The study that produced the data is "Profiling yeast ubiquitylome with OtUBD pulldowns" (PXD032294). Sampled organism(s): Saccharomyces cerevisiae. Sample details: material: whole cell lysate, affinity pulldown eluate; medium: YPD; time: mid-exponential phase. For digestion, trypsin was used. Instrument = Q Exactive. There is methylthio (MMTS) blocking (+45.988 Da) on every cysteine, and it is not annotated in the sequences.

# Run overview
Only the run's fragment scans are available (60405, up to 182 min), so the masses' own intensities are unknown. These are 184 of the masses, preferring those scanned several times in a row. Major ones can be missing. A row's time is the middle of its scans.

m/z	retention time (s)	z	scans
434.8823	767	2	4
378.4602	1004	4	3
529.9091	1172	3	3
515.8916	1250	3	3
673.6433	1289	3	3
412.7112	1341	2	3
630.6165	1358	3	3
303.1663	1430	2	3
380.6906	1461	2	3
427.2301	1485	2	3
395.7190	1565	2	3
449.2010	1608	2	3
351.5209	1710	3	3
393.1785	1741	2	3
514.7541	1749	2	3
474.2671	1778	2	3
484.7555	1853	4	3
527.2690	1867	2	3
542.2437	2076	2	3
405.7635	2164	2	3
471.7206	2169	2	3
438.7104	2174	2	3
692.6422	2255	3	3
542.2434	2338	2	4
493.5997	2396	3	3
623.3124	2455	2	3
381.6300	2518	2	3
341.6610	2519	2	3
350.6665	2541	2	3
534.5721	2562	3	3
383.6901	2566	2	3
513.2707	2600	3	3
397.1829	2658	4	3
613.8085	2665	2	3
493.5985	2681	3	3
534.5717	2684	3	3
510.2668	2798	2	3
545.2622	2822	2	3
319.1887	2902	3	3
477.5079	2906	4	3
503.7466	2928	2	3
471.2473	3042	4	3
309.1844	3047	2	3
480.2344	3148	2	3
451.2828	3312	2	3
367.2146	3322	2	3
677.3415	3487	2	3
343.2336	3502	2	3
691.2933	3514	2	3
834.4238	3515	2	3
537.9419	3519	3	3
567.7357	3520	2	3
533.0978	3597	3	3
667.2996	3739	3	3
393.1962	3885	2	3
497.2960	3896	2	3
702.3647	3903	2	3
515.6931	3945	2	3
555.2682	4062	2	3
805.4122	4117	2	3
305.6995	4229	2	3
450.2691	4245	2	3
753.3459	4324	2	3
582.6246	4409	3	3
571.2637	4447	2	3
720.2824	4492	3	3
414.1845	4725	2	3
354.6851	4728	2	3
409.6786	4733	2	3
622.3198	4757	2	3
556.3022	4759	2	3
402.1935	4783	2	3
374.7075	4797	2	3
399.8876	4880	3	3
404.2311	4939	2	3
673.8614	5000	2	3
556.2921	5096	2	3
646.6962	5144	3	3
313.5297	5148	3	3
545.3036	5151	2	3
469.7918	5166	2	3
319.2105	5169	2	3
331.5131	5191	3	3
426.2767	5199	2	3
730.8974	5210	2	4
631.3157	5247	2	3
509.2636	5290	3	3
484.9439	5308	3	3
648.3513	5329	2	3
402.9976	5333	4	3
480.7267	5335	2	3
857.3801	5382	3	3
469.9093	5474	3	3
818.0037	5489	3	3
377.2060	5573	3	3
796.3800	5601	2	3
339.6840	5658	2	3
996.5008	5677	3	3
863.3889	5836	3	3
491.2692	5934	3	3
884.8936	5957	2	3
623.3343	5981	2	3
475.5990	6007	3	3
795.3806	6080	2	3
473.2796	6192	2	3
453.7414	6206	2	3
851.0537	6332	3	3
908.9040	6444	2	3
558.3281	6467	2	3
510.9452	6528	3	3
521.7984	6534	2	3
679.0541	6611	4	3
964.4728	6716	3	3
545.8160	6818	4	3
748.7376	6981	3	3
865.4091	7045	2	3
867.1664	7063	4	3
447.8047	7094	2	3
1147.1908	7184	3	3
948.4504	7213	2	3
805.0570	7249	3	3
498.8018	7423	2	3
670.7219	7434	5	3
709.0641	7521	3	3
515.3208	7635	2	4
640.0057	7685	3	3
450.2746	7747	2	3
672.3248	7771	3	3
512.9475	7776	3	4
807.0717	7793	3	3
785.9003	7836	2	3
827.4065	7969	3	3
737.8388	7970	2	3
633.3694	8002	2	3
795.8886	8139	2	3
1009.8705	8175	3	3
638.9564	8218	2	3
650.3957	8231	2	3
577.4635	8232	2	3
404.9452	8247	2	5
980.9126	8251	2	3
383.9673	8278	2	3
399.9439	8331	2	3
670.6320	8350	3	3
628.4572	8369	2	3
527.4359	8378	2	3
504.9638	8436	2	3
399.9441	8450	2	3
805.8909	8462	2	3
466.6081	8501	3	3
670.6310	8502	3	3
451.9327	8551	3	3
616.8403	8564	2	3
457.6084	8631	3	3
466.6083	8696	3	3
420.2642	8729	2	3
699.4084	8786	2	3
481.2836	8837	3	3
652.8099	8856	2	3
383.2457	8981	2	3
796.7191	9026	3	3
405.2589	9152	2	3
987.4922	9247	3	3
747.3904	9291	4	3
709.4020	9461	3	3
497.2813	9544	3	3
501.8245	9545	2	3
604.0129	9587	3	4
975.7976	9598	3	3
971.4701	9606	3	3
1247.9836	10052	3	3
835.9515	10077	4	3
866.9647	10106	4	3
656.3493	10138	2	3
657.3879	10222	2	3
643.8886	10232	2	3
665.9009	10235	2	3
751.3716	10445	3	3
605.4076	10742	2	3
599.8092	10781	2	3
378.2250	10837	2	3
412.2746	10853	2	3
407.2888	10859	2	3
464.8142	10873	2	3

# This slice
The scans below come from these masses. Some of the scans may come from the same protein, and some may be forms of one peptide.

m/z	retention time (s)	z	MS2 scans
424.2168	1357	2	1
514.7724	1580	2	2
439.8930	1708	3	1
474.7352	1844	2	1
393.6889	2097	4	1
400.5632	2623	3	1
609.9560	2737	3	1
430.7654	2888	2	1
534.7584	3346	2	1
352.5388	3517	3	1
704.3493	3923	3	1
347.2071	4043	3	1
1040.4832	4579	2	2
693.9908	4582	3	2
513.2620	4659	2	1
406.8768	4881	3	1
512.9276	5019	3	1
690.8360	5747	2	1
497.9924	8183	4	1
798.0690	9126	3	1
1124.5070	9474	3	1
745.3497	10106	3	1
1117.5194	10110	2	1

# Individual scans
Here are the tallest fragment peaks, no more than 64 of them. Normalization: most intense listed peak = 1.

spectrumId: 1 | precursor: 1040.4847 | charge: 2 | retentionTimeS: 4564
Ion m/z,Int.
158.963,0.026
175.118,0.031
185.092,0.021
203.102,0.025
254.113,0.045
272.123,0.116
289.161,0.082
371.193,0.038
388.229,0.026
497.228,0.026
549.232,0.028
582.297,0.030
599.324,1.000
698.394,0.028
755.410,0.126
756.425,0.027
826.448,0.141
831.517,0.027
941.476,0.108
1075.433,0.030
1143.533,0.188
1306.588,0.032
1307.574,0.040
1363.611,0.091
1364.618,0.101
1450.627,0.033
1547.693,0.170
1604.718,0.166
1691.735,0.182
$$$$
Best hit: TTSVSGPSGYSDDAGVPNVNR, secure
Fragment assignments: 175.12 (y1) | 185.09 (b2-H2O) | 203.10 (b2) | 272.12 (b3-H2O) | 289.16 (y2) | 371.19 (b4-H2O) | 388.23 (y3) | 582.30 (y5-NH3) | 599.32 (y5) | 698.39 (y6) | 755.41 (y7) | 826.45 (y8) | 941.48 (y9) | 1143.53 (y11) | 1306.59 (y12) | 1363.61 (y13) | 1364.62 (y13 M+1) | 1547.69 (y15) | 1604.72 (y16) | 1691.74 (y17)

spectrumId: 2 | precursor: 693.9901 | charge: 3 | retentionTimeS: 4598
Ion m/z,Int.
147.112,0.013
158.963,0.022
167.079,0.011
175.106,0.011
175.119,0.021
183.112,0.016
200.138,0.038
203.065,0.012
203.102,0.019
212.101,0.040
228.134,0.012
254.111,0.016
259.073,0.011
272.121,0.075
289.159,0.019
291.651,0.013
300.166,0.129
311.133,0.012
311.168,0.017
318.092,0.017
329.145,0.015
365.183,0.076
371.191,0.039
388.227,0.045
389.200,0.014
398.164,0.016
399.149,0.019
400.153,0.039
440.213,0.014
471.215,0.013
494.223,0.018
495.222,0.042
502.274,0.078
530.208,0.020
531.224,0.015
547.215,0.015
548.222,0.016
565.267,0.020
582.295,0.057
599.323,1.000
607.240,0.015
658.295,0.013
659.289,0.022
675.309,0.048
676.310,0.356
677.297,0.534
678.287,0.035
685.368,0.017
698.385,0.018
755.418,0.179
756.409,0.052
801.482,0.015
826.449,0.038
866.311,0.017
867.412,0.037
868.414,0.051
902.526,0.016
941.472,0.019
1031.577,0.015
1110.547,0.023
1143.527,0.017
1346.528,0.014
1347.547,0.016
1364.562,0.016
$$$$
Same neutral mass as scan 1, at another charge. Recurring here: scan 1's y2, y3, y5, y6, y7, y8, y9 and y11.
Best hit: TTSVSGPSGYSDDAGVPNVNR, secure
Fragment assignments: 175.11 (a2) | 175.12 (y1) | 203.07 (int(SD)) | 203.10 (b2) | 212.10 (int(PN)) | 228.13 (int(AGV)) | 272.12 (b3-H2O) | 289.16 (y2) | 291.65 (y5-NH3²⁺) | 300.17 (y5²⁺) | 311.17 (int(VPN)) | 318.09 (int(SDD)) | 329.15 (int(SGPS)) | 371.19 (b4-H2O) | 388.23 (y3) | 389.20 (b4) | 502.27 (y4) | 582.30 (y5-NH3) | 599.32 (y5) | 698.39 (y6) | 755.42 (y7) | 826.45 (y8) | 941.47 (y9) | 1143.53 (y11) | 1364.56 (b15-H2O)

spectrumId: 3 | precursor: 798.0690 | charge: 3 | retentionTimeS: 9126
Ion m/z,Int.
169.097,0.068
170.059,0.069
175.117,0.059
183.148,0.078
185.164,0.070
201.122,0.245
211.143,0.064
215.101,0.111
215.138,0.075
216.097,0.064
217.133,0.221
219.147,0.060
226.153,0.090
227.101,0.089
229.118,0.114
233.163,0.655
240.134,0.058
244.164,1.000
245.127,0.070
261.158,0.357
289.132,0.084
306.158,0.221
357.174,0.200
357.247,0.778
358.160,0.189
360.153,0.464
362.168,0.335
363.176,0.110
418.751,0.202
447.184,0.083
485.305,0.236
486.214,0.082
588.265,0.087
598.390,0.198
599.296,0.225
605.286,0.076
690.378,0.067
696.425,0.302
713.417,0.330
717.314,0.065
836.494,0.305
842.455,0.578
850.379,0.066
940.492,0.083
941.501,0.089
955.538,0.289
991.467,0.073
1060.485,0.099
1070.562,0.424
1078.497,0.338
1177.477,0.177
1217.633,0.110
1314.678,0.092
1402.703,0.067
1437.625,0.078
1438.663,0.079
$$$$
Best hit: LFNTEKEESPFDLEDIQLPK, secure
Fragment assignments: 183.15 (int(LP-CO)) | 201.12 (int(DL-CO)) | 211.14 (int(LP)) | 216.10 (int(NT)) | 217.13 (int(PF-CO)) | 226.15 (y2-H2O) | 229.12 (int(DL)) | 233.16 (a2) | 244.16 (y2) | 245.13 (int(PF)) | 261.16 (b2) | 357.17 (int(DIQ)) | 357.25 (y3) | 358.16 (int(DLE)) | 360.15 (int(PFD)) | 447.18 (int(SPFD)) | 485.31 (y4) | 486.21 (int(EDIQ)) | 588.27 (b5-NH3) | 598.39 (y5) | 605.29 (b5) | 713.42 (y6) | 842.46 (y7) | 955.54 (y8) | 991.47 (b8) | 1060.49 (b9-H2O) | 1070.56 (y9) | 1078.50 (b9) | 1217.63 (y10) | 1314.68 (y11)

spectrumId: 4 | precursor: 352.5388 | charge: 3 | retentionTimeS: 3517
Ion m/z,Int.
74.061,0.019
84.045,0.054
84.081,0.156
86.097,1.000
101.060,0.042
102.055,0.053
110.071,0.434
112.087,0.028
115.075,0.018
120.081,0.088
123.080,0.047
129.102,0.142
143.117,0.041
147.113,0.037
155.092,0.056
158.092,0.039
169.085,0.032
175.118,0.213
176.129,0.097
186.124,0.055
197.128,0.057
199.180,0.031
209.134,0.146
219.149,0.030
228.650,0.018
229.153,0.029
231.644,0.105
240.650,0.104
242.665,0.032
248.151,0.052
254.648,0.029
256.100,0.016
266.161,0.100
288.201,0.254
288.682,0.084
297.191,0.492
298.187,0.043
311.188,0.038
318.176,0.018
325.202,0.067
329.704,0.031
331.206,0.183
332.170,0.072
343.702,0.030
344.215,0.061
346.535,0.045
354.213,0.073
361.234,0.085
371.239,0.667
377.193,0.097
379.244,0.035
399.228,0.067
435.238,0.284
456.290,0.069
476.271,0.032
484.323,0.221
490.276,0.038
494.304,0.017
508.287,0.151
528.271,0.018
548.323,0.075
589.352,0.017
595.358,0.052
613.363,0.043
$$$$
Best hit: HKLEIM[Oxidation]LR, secure
Fragment assignments: 84.05 (imm. E-H2O) | 84.08 (imm. K-NH3) | 86.10 (imm. L/I) | 102.06 (imm. E) | 110.07 (imm. H) | 112.09 (imm. R-NH3) | 158.09 (y1-NH3) | 175.12 (y1) | 248.15 (b2-H2O) | 254.65 (b4²⁺) | 266.16 (b2) | 288.20 (y2) | 311.19 (b5²⁺) | 331.21 (parent-CH4SO³⁺) | 346.54 (parent-H2O³⁺) | 361.23 (b3-H2O) | 371.24 (y3-CH4SO) | 379.24 (b3) | 435.24 (y3) | 484.32 (y4-CH4SO) | 490.28 (b4-H2O) | 508.29 (b4) | 548.32 (y4) | 613.36 (y5-CH4SO)

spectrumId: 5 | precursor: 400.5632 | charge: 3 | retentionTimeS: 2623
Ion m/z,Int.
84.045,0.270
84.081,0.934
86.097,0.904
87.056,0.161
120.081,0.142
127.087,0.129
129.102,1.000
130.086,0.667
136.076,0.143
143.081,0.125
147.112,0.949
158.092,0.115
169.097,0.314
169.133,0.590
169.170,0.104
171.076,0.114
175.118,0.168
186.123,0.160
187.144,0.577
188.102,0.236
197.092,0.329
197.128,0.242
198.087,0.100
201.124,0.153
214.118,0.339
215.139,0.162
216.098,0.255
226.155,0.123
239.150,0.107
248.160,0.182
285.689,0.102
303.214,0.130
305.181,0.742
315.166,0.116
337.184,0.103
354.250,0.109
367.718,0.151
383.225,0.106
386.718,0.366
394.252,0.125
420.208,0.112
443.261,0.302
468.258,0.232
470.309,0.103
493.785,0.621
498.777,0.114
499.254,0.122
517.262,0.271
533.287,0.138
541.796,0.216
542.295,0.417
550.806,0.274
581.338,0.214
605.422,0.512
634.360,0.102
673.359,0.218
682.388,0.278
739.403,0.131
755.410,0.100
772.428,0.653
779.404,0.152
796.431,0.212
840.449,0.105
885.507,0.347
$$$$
Best hit: GRTRHFIANK, probable
Fragment assignments: 84.08 (imm. K-NH3) | 86.10 (imm. L/I) | 87.06 (imm. N) | 120.08 (imm. F) | 129.10 (y1-H2O) | 130.09 (y1-NH3) | 147.11 (y1) | 158.09 (b3²⁺) | 315.17 (y3-NH3) | 443.26 (y7²⁺) | 493.79 (y8²⁺) | 755.41 (b6) | 885.51 (y7)

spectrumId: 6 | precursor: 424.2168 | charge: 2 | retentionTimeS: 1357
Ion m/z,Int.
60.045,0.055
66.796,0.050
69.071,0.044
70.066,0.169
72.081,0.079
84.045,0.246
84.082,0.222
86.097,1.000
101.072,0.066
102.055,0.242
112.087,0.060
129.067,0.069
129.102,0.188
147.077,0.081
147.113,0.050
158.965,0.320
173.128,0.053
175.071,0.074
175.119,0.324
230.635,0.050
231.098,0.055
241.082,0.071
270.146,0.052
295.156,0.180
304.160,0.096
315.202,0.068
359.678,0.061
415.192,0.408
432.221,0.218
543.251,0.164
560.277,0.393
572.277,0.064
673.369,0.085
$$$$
Best hit: SSIQQER, secure
Fragment assignments: 60.05 (a1) | 84.05 (imm. E-H2O) | 86.10 (imm. L/I) | 101.07 (imm. Q) | 102.06 (imm. E) | 112.09 (imm. R-NH3) | 147.08 (a2) | 175.07 (b2) | 175.12 (y1) | 270.15 (b3-H2O) | 304.16 (y2) | 415.19 (y3-NH3) | 432.22 (y3) | 543.25 (y4-NH3) | 560.28 (y4) | 673.37 (y5)

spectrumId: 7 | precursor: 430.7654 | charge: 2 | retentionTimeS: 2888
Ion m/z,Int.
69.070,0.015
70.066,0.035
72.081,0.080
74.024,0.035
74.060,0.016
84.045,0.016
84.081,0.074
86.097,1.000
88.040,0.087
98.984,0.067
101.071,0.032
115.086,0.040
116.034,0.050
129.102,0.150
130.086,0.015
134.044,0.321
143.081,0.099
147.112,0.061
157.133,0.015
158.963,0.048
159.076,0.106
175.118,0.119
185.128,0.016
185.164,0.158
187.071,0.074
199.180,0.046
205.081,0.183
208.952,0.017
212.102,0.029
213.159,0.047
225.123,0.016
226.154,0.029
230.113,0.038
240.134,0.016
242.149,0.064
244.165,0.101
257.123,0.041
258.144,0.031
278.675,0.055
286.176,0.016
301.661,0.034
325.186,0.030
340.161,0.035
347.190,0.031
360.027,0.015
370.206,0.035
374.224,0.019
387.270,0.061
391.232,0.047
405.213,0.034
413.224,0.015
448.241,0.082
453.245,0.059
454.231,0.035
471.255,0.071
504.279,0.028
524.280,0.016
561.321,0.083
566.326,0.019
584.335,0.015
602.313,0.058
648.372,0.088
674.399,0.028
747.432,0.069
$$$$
Best hit: IVEKFPK, secure
Fragment assignments: 70.07 (imm. P) | 72.08 (imm. V) | 84.05 (imm. E-H2O) | 84.08 (imm. K-NH3) | 86.10 (imm. L/I) | 129.10 (y1-H2O) | 130.09 (y1-NH3) | 147.11 (y1) | 185.16 (a2) | 213.16 (b2) | 226.15 (y2-H2O) | 244.17 (y2) | 374.22 (y6²⁺) | 391.23 (y3) | 405.21 (int(EKF)) | 504.28 (int(VEKF)) | 648.37 (y5) | 747.43 (y6)

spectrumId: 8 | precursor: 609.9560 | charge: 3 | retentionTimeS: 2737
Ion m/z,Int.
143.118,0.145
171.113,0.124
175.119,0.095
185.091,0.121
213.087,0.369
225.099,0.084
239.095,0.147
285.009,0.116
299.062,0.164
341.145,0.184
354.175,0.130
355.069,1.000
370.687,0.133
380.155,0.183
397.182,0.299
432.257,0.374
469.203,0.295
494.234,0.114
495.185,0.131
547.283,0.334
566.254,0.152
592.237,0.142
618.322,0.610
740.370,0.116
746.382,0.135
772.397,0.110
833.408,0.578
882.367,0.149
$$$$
Best hit: SHNSSPTNGLSQAN[Deamidated]GTVR, probable
Fragment assignments: 143.12 (int(GL-CO)) | 171.11 (int(GL)) | 175.12 (y1) | 185.09 (int(SP)) | 225.10 (b2) | 432.26 (y4) | 547.28 (y5) | 618.32 (y6) | 746.38 (y7) | 833.41 (y8) | 882.37 (b9)

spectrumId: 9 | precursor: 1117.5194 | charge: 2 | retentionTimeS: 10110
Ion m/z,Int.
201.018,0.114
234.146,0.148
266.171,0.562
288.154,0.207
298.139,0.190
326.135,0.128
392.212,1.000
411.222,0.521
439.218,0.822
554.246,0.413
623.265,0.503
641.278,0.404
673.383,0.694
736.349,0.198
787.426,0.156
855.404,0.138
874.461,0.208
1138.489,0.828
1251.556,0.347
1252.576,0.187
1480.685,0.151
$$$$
Best hit: [Gln->pyro-Glu]-QDVIDSLTQICDSNPAISASK, secure
Fragment assignments: 234.15 (y2) | 288.15 (y3-NH3) | 298.14 (a3) | 326.14 (b3) | 392.21 (y4) | 411.22 (a4) | 439.22 (b4) | 554.25 (b5) | 623.27 (b6-H2O) | 641.28 (b6) | 673.38 (y7) | 736.35 (b7-H2O) | 787.43 (y8) | 855.40 (b8) | 874.46 (y9) | 1138.49 (y11) | 1251.56 (y12) | 1480.69 (y14)

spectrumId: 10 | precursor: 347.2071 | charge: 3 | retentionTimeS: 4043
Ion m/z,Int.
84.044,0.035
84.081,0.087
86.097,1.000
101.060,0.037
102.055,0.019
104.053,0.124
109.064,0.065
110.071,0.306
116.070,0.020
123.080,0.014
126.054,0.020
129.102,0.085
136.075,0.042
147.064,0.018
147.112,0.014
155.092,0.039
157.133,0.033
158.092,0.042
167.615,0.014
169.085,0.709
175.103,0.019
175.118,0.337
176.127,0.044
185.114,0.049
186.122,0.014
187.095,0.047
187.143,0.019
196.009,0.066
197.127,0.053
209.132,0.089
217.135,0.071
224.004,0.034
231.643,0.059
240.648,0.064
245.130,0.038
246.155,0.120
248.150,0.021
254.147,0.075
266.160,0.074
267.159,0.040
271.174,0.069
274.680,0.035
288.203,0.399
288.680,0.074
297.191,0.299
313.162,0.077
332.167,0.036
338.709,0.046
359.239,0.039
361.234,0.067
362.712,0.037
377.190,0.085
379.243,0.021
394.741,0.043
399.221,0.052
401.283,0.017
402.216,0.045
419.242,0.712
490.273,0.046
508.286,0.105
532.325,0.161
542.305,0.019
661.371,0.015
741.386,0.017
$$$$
Relative to scan 4, this peptide measures about 16.00 Da lighter. Shared peaks include that scan's b2, b3, b4, y1 and y2. Shifted by that mass: that scan's y3 to 419.24, y4 to 532.33.
Best hit: HKLEIMLR, secure
Fragment assignments: 84.04 (imm. E-H2O) | 84.08 (imm. K-NH3) | 86.10 (imm. L/I) | 102.06 (imm. E) | 104.05 (imm. M) | 110.07 (imm. H) | 158.09 (y1-NH3) | 175.12 (y1) | 217.14 (int(IM-CO)) | 245.13 (int(IM)) | 248.15 (b2-H2O) | 266.16 (b2) | 271.17 (y2-NH3) | 288.20 (y2) | 361.23 (b3-H2O) | 379.24 (b3) | 402.22 (y3-NH3) | 419.24 (y3) | 490.27 (b4-H2O) | 508.29 (b4) | 532.33 (y4) | 661.37 (y5)

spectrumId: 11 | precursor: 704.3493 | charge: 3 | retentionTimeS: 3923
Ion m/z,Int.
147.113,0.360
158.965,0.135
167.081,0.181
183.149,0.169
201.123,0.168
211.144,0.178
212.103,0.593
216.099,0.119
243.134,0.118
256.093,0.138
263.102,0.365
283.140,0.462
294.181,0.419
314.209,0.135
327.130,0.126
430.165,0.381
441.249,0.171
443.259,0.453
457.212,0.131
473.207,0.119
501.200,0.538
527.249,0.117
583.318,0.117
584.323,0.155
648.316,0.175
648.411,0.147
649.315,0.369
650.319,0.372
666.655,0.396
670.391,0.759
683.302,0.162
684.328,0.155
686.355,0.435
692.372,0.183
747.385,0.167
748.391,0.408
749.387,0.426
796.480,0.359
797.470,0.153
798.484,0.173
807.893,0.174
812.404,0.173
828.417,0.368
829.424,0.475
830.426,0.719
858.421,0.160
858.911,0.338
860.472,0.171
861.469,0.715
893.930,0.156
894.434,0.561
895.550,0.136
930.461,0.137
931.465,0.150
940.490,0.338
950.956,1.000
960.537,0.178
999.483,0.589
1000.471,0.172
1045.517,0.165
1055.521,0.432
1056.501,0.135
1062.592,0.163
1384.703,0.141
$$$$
Best hit: IPNATTENSKDKQNEFFK, secure
Fragment assignments: 147.11 (y1) | 183.15 (a2) | 211.14 (b2) | 283.14 (int(PNA)) | 294.18 (y2) | 441.25 (y3) | 666.66 (y17³⁺) | 684.33 (y5) | 807.89 (y13²⁺) | 812.40 (y6) | 858.42 (y14²⁺) | 893.93 (y15²⁺) | 940.49 (y7) | 950.96 (y16²⁺) | 999.48 (y17²⁺) | 1055.52 (y8) | 1384.70 (y11)

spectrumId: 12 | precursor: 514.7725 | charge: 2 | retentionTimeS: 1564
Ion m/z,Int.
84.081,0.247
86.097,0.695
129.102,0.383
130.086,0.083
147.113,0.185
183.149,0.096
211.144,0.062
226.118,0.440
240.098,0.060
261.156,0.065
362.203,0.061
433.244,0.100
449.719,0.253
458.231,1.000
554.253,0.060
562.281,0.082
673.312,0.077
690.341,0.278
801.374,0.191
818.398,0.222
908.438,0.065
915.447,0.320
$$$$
Best hit: IPQQEATNK, secure
Fragment assignments: 84.08 (imm. K-NH3) | 86.10 (imm. L/I) | 129.10 (y1-H2O) | 130.09 (y1-NH3) | 147.11 (y1) | 183.15 (a2) | 211.14 (b2) | 226.12 (int(PQ)) | 261.16 (y2) | 362.20 (y3) | 433.24 (y4) | 449.72 (y8-NH3²⁺) | 458.23 (y8²⁺) | 554.25 (int(PQQEA)) | 562.28 (y5) | 673.31 (y6-NH3) | 690.34 (y6) | 801.37 (y7-NH3) | 818.40 (y7) | 915.45 (y8)

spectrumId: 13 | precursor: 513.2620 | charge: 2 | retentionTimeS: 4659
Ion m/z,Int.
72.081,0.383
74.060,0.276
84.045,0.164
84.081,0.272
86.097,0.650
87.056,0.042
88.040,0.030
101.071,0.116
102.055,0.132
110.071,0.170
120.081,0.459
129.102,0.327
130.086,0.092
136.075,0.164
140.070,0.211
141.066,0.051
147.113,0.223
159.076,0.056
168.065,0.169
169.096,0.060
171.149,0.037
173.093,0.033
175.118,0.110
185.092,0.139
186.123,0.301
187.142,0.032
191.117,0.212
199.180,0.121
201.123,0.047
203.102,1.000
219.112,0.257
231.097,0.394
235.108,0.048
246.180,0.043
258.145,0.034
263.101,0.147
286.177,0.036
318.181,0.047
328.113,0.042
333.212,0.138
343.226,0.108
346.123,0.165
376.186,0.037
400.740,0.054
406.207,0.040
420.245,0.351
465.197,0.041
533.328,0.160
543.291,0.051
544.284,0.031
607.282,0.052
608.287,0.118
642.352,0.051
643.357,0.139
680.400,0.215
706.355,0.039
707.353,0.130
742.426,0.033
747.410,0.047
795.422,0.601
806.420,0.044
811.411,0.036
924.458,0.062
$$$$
Best hit: TEDFISSVK, secure
Fragment assignments: 72.08 (imm. V) | 74.06 (a1) | 84.05 (imm. E-H2O) | 84.08 (imm. K-NH3) | 86.10 (imm. L/I) | 88.04 (imm. D) | 102.06 (imm. E) | 120.08 (imm. F) | 129.10 (y1-H2O) | 130.09 (y1-NH3) | 147.11 (y1) | 201.12 (int(IS)) | 203.10 (a2) | 231.10 (b2) | 235.11 (int(DF-CO)) | 246.18 (y2) | 263.10 (int(DF)) | 328.11 (b3-H2O) | 333.21 (y3) | 346.12 (b3) | 376.19 (int(DFI)) | 420.25 (y4) | 533.33 (y5) | 680.40 (y6) | 795.42 (y7) | 924.46 (y8)

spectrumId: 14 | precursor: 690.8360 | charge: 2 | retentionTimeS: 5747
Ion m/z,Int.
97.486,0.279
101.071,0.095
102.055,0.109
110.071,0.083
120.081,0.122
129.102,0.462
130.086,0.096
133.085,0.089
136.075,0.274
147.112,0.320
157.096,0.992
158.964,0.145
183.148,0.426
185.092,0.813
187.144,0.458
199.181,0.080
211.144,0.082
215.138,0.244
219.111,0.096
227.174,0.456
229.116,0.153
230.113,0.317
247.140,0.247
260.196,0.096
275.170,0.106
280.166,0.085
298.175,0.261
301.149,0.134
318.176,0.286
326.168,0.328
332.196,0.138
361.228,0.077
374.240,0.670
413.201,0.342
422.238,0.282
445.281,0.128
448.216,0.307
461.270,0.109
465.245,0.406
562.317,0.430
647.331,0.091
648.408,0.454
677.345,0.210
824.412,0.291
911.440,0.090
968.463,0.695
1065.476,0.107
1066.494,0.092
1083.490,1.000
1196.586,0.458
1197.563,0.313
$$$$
Best hit: SPLDGSFDTSNLK, secure
Fragment assignments: 120.08 (imm. F) | 129.10 (y1-H2O) | 130.09 (y1-NH3) | 147.11 (y1) | 157.10 (a2) | 183.15 (int(PL-CO)) | 185.09 (b2) | 211.14 (int(PL)) | 229.12 (int(LD)) | 260.20 (y2) | 280.17 (b3-H2O) | 298.18 (b3) | 326.17 (int(PLD)) | 374.24 (y3) | 413.20 (b4) | 461.27 (y4) | 562.32 (y5) | 677.35 (y6) | 824.41 (y7) | 911.44 (y8) | 968.46 (y9) | 1065.48 (y10-H2O) | 1083.49 (y10) | 1196.59 (y11)

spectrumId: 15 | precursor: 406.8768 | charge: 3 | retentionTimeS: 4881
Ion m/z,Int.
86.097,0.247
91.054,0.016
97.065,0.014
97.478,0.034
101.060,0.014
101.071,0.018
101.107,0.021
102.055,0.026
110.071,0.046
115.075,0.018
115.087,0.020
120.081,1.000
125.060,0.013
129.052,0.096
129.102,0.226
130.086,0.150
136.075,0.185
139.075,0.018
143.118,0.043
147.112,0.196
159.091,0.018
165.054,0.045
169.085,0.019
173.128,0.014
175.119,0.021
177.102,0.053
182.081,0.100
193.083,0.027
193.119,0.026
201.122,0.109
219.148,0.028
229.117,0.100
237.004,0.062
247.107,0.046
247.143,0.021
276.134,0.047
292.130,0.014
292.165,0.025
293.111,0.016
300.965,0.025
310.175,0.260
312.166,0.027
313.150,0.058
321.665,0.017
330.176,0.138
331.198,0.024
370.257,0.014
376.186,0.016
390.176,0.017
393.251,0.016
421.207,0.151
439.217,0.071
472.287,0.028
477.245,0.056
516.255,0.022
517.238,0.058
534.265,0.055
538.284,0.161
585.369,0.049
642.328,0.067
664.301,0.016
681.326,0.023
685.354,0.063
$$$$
Best hit: KSNFGFVEYK, secure
Fragment assignments: 101.11 (a1) | 102.06 (imm. E) | 120.08 (imm. F) | 129.10 (y1-H2O) | 130.09 (y1-NH3) | 136.08 (imm. Y) | 147.11 (y1) | 201.12 (int(VE-CO)) | 219.15 (int(FV-CO)) | 229.12 (int(VE)) | 247.14 (int(FV)) | 292.17 (y2-H2O) | 293.11 (int(EY)) | 310.18 (y2) | 312.17 (b3-H2O) | 313.15 (b3-NH3) | 330.18 (b3) | 376.19 (int(FVE)) | 421.21 (y3-H2O) | 439.22 (y3) | 477.25 (b4) | 516.26 (b5-H2O) | 517.24 (b5-NH3) | 534.27 (b5) | 538.28 (y4) | 664.30 (b6-NH3) | 685.35 (y5)

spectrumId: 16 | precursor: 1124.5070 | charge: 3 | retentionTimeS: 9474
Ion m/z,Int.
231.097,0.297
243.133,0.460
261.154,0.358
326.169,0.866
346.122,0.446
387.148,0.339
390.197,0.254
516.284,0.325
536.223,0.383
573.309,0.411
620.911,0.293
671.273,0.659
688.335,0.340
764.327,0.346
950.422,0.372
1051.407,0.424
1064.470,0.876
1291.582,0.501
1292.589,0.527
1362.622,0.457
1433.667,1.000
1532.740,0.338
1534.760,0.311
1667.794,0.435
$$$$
Best hit: EITEDTPSSDPHDWEVVAANLNSYFYENK at M+1, probable
Fragment assignments: 231.10 (int(TE)) | 243.13 (b2) | 261.15 (y2) | 326.17 (b3-H2O) | 346.12 (int(TED)) | 387.15 (int(PSSD)) | 390.20 (y3) | 536.22 (int(PHDW)) | 950.42 (y7) | 1064.47 (y8) | 1291.58 (y10) | 1292.59 (y10 M+1) | 1362.62 (y11) | 1433.67 (y12) | 1532.74 (y13)

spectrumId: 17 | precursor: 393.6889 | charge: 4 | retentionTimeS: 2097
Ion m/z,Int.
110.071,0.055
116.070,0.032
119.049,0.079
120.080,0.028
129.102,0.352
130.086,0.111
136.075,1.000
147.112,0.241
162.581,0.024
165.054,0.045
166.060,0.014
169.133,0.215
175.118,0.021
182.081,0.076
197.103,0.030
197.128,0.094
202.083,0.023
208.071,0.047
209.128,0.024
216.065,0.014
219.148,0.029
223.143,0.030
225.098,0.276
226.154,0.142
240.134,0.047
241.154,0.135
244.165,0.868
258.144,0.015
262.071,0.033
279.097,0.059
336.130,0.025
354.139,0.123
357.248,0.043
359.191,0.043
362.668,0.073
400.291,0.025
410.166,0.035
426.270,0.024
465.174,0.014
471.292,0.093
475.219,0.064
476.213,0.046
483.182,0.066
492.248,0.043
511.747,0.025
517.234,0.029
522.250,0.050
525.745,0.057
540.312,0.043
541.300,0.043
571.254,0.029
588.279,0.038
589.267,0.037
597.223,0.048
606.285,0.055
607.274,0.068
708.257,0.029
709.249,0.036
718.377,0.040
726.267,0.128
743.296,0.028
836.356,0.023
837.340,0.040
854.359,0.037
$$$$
Best hit: SHEENEKPVYDPK, secure
Fragment assignments: 110.07 (imm. H) | 129.10 (y1-H2O) | 130.09 (y1-NH3) | 136.08 (imm. Y) | 147.11 (y1) | 169.13 (int(PV-CO)) | 197.10 (a2) | 197.13 (int(PV)) | 225.10 (b2) | 226.15 (y2-H2O) | 240.13 (int(EK-H2O)) | 244.17 (y2) | 258.14 (int(EK)) | 279.10 (int(YD)) | 336.13 (b3-H2O) | 354.14 (b3) | 359.19 (y3) | 465.17 (b4-H2O) | 475.22 (int(PVYD)) | 476.21 (b8²⁺) | 483.18 (b4) | 517.23 (b9-NH3²⁺) | 522.25 (y4) | 525.75 (b9²⁺) | 597.22 (b5) | 607.27 (b10²⁺) | 708.26 (b6-H2O) | 709.25 (b6-NH3) | 718.38 (y6) | 726.27 (b6) | 836.36 (b7-H2O) | 837.34 (b7-NH3) | 854.36 (b7)

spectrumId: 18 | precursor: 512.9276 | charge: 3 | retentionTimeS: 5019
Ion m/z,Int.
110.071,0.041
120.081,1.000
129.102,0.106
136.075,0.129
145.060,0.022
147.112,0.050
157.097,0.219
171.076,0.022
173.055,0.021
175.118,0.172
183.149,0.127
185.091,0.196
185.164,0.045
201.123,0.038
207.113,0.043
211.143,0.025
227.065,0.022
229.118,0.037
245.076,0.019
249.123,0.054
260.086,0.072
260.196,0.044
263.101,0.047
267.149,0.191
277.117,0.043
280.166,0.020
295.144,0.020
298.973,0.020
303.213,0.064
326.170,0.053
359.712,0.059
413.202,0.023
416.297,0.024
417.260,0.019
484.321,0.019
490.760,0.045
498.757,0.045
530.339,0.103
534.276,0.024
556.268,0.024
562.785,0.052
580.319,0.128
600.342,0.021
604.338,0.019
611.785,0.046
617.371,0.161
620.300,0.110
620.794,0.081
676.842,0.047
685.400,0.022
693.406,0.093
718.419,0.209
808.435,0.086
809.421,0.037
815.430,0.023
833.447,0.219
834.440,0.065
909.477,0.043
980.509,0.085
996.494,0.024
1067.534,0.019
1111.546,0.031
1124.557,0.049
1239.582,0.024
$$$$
Compared with scan 14, this peptide measures about 156.10 Da heavier. The peaks in common include that scan's b2 and b4. Moved by the same mass: scan 14's y1 to 303.21 (y2 here), y2 to 416.30 (y3 here), y3 to 530.34 (y4 here), y4 to 617.37 (y5 here), y5 to 718.42 (y6 here).
Best hit: SPLDGSFDTSNLKR, secure
Fragment assignments: 120.08 (imm. F) | 145.06 (int(GS)) | 157.10 (a2) | 173.06 (int(DG)) | 175.12 (y1) | 183.15 (int(PL-CO)) | 185.09 (b2) | 201.12 (int(LD-CO)) | 211.14 (int(PL)) | 229.12 (int(LD)) | 260.09 (int(DGS)) | 263.10 (int(FD)) | 280.17 (b3-H2O) | 303.21 (y2) | 326.17 (int(PLD)) | 359.71 (y6²⁺) | 413.20 (b4) | 416.30 (y3) | 490.76 (y8²⁺) | 530.34 (y4) | 534.28 (y9²⁺) | 562.79 (y10²⁺) | 600.34 (y5-NH3) | 611.79 (y11-NH3²⁺) | 617.37 (y5) | 620.30 (y11²⁺) | 676.84 (y12²⁺) | 718.42 (y6) | 815.43 (y7-H2O) | 833.45 (y7) | 980.51 (y8) | 1124.56 (y10) | 1239.58 (y11)

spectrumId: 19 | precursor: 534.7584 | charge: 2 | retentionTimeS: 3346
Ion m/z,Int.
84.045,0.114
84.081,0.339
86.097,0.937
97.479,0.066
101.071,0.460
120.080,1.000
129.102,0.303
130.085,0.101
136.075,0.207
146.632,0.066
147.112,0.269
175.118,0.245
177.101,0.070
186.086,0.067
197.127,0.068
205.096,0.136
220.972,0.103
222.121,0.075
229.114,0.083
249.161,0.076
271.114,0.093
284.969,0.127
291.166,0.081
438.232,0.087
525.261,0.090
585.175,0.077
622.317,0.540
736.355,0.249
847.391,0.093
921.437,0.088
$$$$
Best hit: FGQNPSFGSK, secure
Fragment assignments: 84.05 (imm. Q-NH3) | 84.08 (imm. K-NH3) | 101.07 (imm. Q) | 120.08 (imm. F) | 129.10 (y1-H2O) | 130.09 (y1-NH3) | 147.11 (y1) | 177.10 (a2) | 186.09 (int(GQ)) | 205.10 (b2) | 291.17 (y3) | 438.23 (y4) | 525.26 (y5) | 622.32 (y6) | 736.36 (y7) | 847.39 (y8-NH3) | 921.44 (y9)

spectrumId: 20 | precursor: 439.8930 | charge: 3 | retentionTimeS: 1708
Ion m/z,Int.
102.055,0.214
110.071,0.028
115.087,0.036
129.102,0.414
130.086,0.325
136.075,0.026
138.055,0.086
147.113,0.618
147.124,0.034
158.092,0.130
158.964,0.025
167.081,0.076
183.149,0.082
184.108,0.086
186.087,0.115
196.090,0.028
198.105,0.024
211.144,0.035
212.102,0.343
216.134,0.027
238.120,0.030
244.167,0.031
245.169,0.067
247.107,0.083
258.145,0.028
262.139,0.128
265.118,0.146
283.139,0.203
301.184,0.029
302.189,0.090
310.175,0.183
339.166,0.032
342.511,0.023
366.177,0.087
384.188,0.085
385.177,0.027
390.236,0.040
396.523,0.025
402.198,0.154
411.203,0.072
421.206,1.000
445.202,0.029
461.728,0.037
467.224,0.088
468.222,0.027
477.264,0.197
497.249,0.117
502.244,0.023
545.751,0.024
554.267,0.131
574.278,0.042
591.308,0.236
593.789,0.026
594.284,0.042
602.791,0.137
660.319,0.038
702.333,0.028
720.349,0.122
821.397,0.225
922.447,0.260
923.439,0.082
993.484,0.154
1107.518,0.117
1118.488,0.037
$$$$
Relative to scan 11, this peptide measures about 793.37 Da lighter. Recurring here: scan 11's b2 and y1. Moved by the same mass, divided by the ion's charge: scan 11's y13²⁺ to 411.20 (y7²⁺ here), y14²⁺ to 461.73 (y8²⁺ here), y15²⁺ to 497.25 (y9²⁺ here), y16²⁺ to 554.27 (y10²⁺ here), y17²⁺ to 602.79 (y11²⁺ here).
Best hit: IPNATTENSKDK, secure
Fragment assignments: 102.06 (imm. E) | 129.10 (y1-H2O) | 130.09 (y1-NH3) | 147.11 (y1) | 158.09 (int(NA-CO)) | 183.15 (a2) | 184.11 (int(PN-CO)) | 186.09 (int(NA)) | 211.14 (b2) | 212.10 (int(PN)) | 216.13 (int(SK)) | 262.14 (y2) | 283.14 (int(PNA)) | 384.19 (int(PNAT)) | 390.24 (y3) | 402.20 (y7-H2O²⁺) | 411.20 (y7²⁺) | 445.20 (int(NSKD)) | 461.73 (y8²⁺) | 477.26 (y4) | 497.25 (y9²⁺) | 545.75 (y10-NH3²⁺) | 554.27 (y10²⁺) | 574.28 (y5-NH3) | 591.31 (y5) | 593.79 (y11-H2O²⁺) | 594.28 (y11-NH3²⁺) | 602.79 (y11²⁺) | 702.33 (y6-H2O) | 720.35 (y6) | 821.40 (y7) | 922.45 (y8) | 993.48 (y9) | 1107.52 (y10)

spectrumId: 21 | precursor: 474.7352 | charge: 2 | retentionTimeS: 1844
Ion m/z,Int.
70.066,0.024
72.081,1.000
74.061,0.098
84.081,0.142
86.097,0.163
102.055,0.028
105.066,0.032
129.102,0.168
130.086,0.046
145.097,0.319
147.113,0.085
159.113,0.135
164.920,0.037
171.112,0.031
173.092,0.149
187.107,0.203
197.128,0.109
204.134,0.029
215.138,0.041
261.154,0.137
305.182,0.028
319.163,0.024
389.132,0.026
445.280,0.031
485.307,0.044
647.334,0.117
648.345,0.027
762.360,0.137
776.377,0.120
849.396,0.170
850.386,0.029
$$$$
Best hit: TAEINTDGK, secure
Fragment assignments: 74.06 (a1) | 84.08 (imm. K-NH3) | 86.10 (imm. L/I) | 102.06 (imm. E) | 129.10 (y1-H2O) | 130.09 (y1-NH3) | 145.10 (a2) | 147.11 (y1) | 173.09 (b2) | 187.11 (y2-NH3) | 204.13 (y2) | 319.16 (y3) | 647.33 (y6) | 776.38 (y7)

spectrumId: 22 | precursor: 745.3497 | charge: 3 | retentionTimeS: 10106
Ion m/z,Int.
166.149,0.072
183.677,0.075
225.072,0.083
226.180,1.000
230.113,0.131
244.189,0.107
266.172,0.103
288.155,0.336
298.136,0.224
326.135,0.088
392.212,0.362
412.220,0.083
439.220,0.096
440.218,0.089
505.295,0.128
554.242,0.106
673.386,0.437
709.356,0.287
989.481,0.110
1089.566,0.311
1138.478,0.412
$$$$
The same neutral mass as scan 9, in a different charge state and at about the same time. Recurring here: that scan's b3, b4, b5, y4, y7 and y11.
Best hit: [Gln->pyro-Glu]-QDVIDSLTQICDSNPAISASK, probable
Fragment assignments: 230.11 (int(TQ)) | 288.16 (y3-NH3) | 298.14 (a3) | 326.14 (b3) | 392.21 (y4) | 439.22 (b4) | 505.30 (y5) | 554.24 (b5) | 673.39 (y7) | 989.48 (y10) | 1138.48 (y11)

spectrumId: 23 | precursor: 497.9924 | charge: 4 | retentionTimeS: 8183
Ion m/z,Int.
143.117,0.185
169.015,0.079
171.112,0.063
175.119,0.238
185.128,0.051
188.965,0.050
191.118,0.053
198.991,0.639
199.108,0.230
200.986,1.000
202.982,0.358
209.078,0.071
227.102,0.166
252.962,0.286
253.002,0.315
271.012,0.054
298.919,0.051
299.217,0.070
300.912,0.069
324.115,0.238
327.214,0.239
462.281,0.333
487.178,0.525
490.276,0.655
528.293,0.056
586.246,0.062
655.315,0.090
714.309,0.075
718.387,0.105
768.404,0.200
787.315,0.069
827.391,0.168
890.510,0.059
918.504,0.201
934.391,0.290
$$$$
Best hit: RGLYLDSLHFSNVYCR, secure
Fragment assignments: 175.12 (y1) | 299.22 (a3) | 324.12 (y2) | 327.21 (b3) | 462.28 (a4) | 487.18 (y3) | 490.28 (b4) | 586.25 (y4) | 718.39 (b6) | 787.32 (y6) | 890.51 (a8) | 918.50 (b8) | 934.39 (y7)

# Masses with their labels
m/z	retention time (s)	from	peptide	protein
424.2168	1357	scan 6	SSIQQER	GOS1
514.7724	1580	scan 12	IPQQEATNK	PFK1
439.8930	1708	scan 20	IPNATTENSKDK	ECM21
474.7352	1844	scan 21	TAEINTDGK	DFG16
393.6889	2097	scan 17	SHEENEKPVYDPK	ECM21
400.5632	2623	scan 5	GRTRHFIANK	HEH2
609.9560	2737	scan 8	SHNSSPTNGLSQAN[Deamidated]GTVR	ECM21
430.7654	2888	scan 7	IVEKFPK	PFK1
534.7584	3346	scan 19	FGQNPSFGSK	DFG16
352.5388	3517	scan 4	HKLEIM[Oxidation]LR	ECM21
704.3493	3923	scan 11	IPNATTENSKDKQNEFFK	ECM21
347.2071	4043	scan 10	HKLEIMLR	ECM21
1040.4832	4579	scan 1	TTSVSGPSGYSDDAGVPNVNR	ECM21
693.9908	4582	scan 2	TTSVSGPSGYSDDAGVPNVNR	ECM21
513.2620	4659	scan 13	TEDFISSVK	TAT2
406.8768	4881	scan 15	KSNFGFVEYK	TAT2
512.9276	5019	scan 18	SPLDGSFDTSNLKR	TAT2
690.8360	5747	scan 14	SPLDGSFDTSNLK	TAT2
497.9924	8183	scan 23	RGLYLDSLHFSNVYCR	ECM21
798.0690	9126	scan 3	LFNTEKEESPFDLEDIQLPK	COS8
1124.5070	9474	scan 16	EITEDTPSSDPHDWEVVAANLNSYFYENK at M+1	COS8
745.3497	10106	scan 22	[Gln->pyro-Glu]-QDVIDSLTQICDSNPAISASK	GOS1
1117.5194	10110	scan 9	[Gln->pyro-Glu]-QDVIDSLTQICDSNPAISASK	GOS1

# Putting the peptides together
- Scans 1, 2, 4, 8, 10, 11, 17, 20 and 23: 7 peptides of Protein ECM21 (ECM21, P38167). These scans cover residues 788-800, 825-848, 958-978 and 1035-1070 of its 1117 residues.
- Scans 3 and 16: 2 peptides of Protein COS8 (COS8, P38723). These scans cover residues 109-137 and 200-219 of its 381 residues.
- Scans 6, 9 and 22: 2 peptides of Golgi SNAP receptor complex member 1 (GOS1, P38736). These scans cover residues 58-78 and 101-107 of its 223 residues.
- Scans 7 and 12: 2 peptides of ATP-dependent 6-phosphofructokinase subunit alpha (PFK1, P16861). These scans cover residues 81-89 and 129-135 of its 987 residues.
- Scans 13, 14, 15 and 18: 4 peptides of Tryptophan permease (TAT2, P38967). These scans cover residues 2-10, 20-29 and 67-80 of its 592 residues.
- Scans 19 and 21: 2 peptides of Protein DFG16 (DFG16, Q99234). These scans cover residues 355-363 and 527-536 of its 619 residues.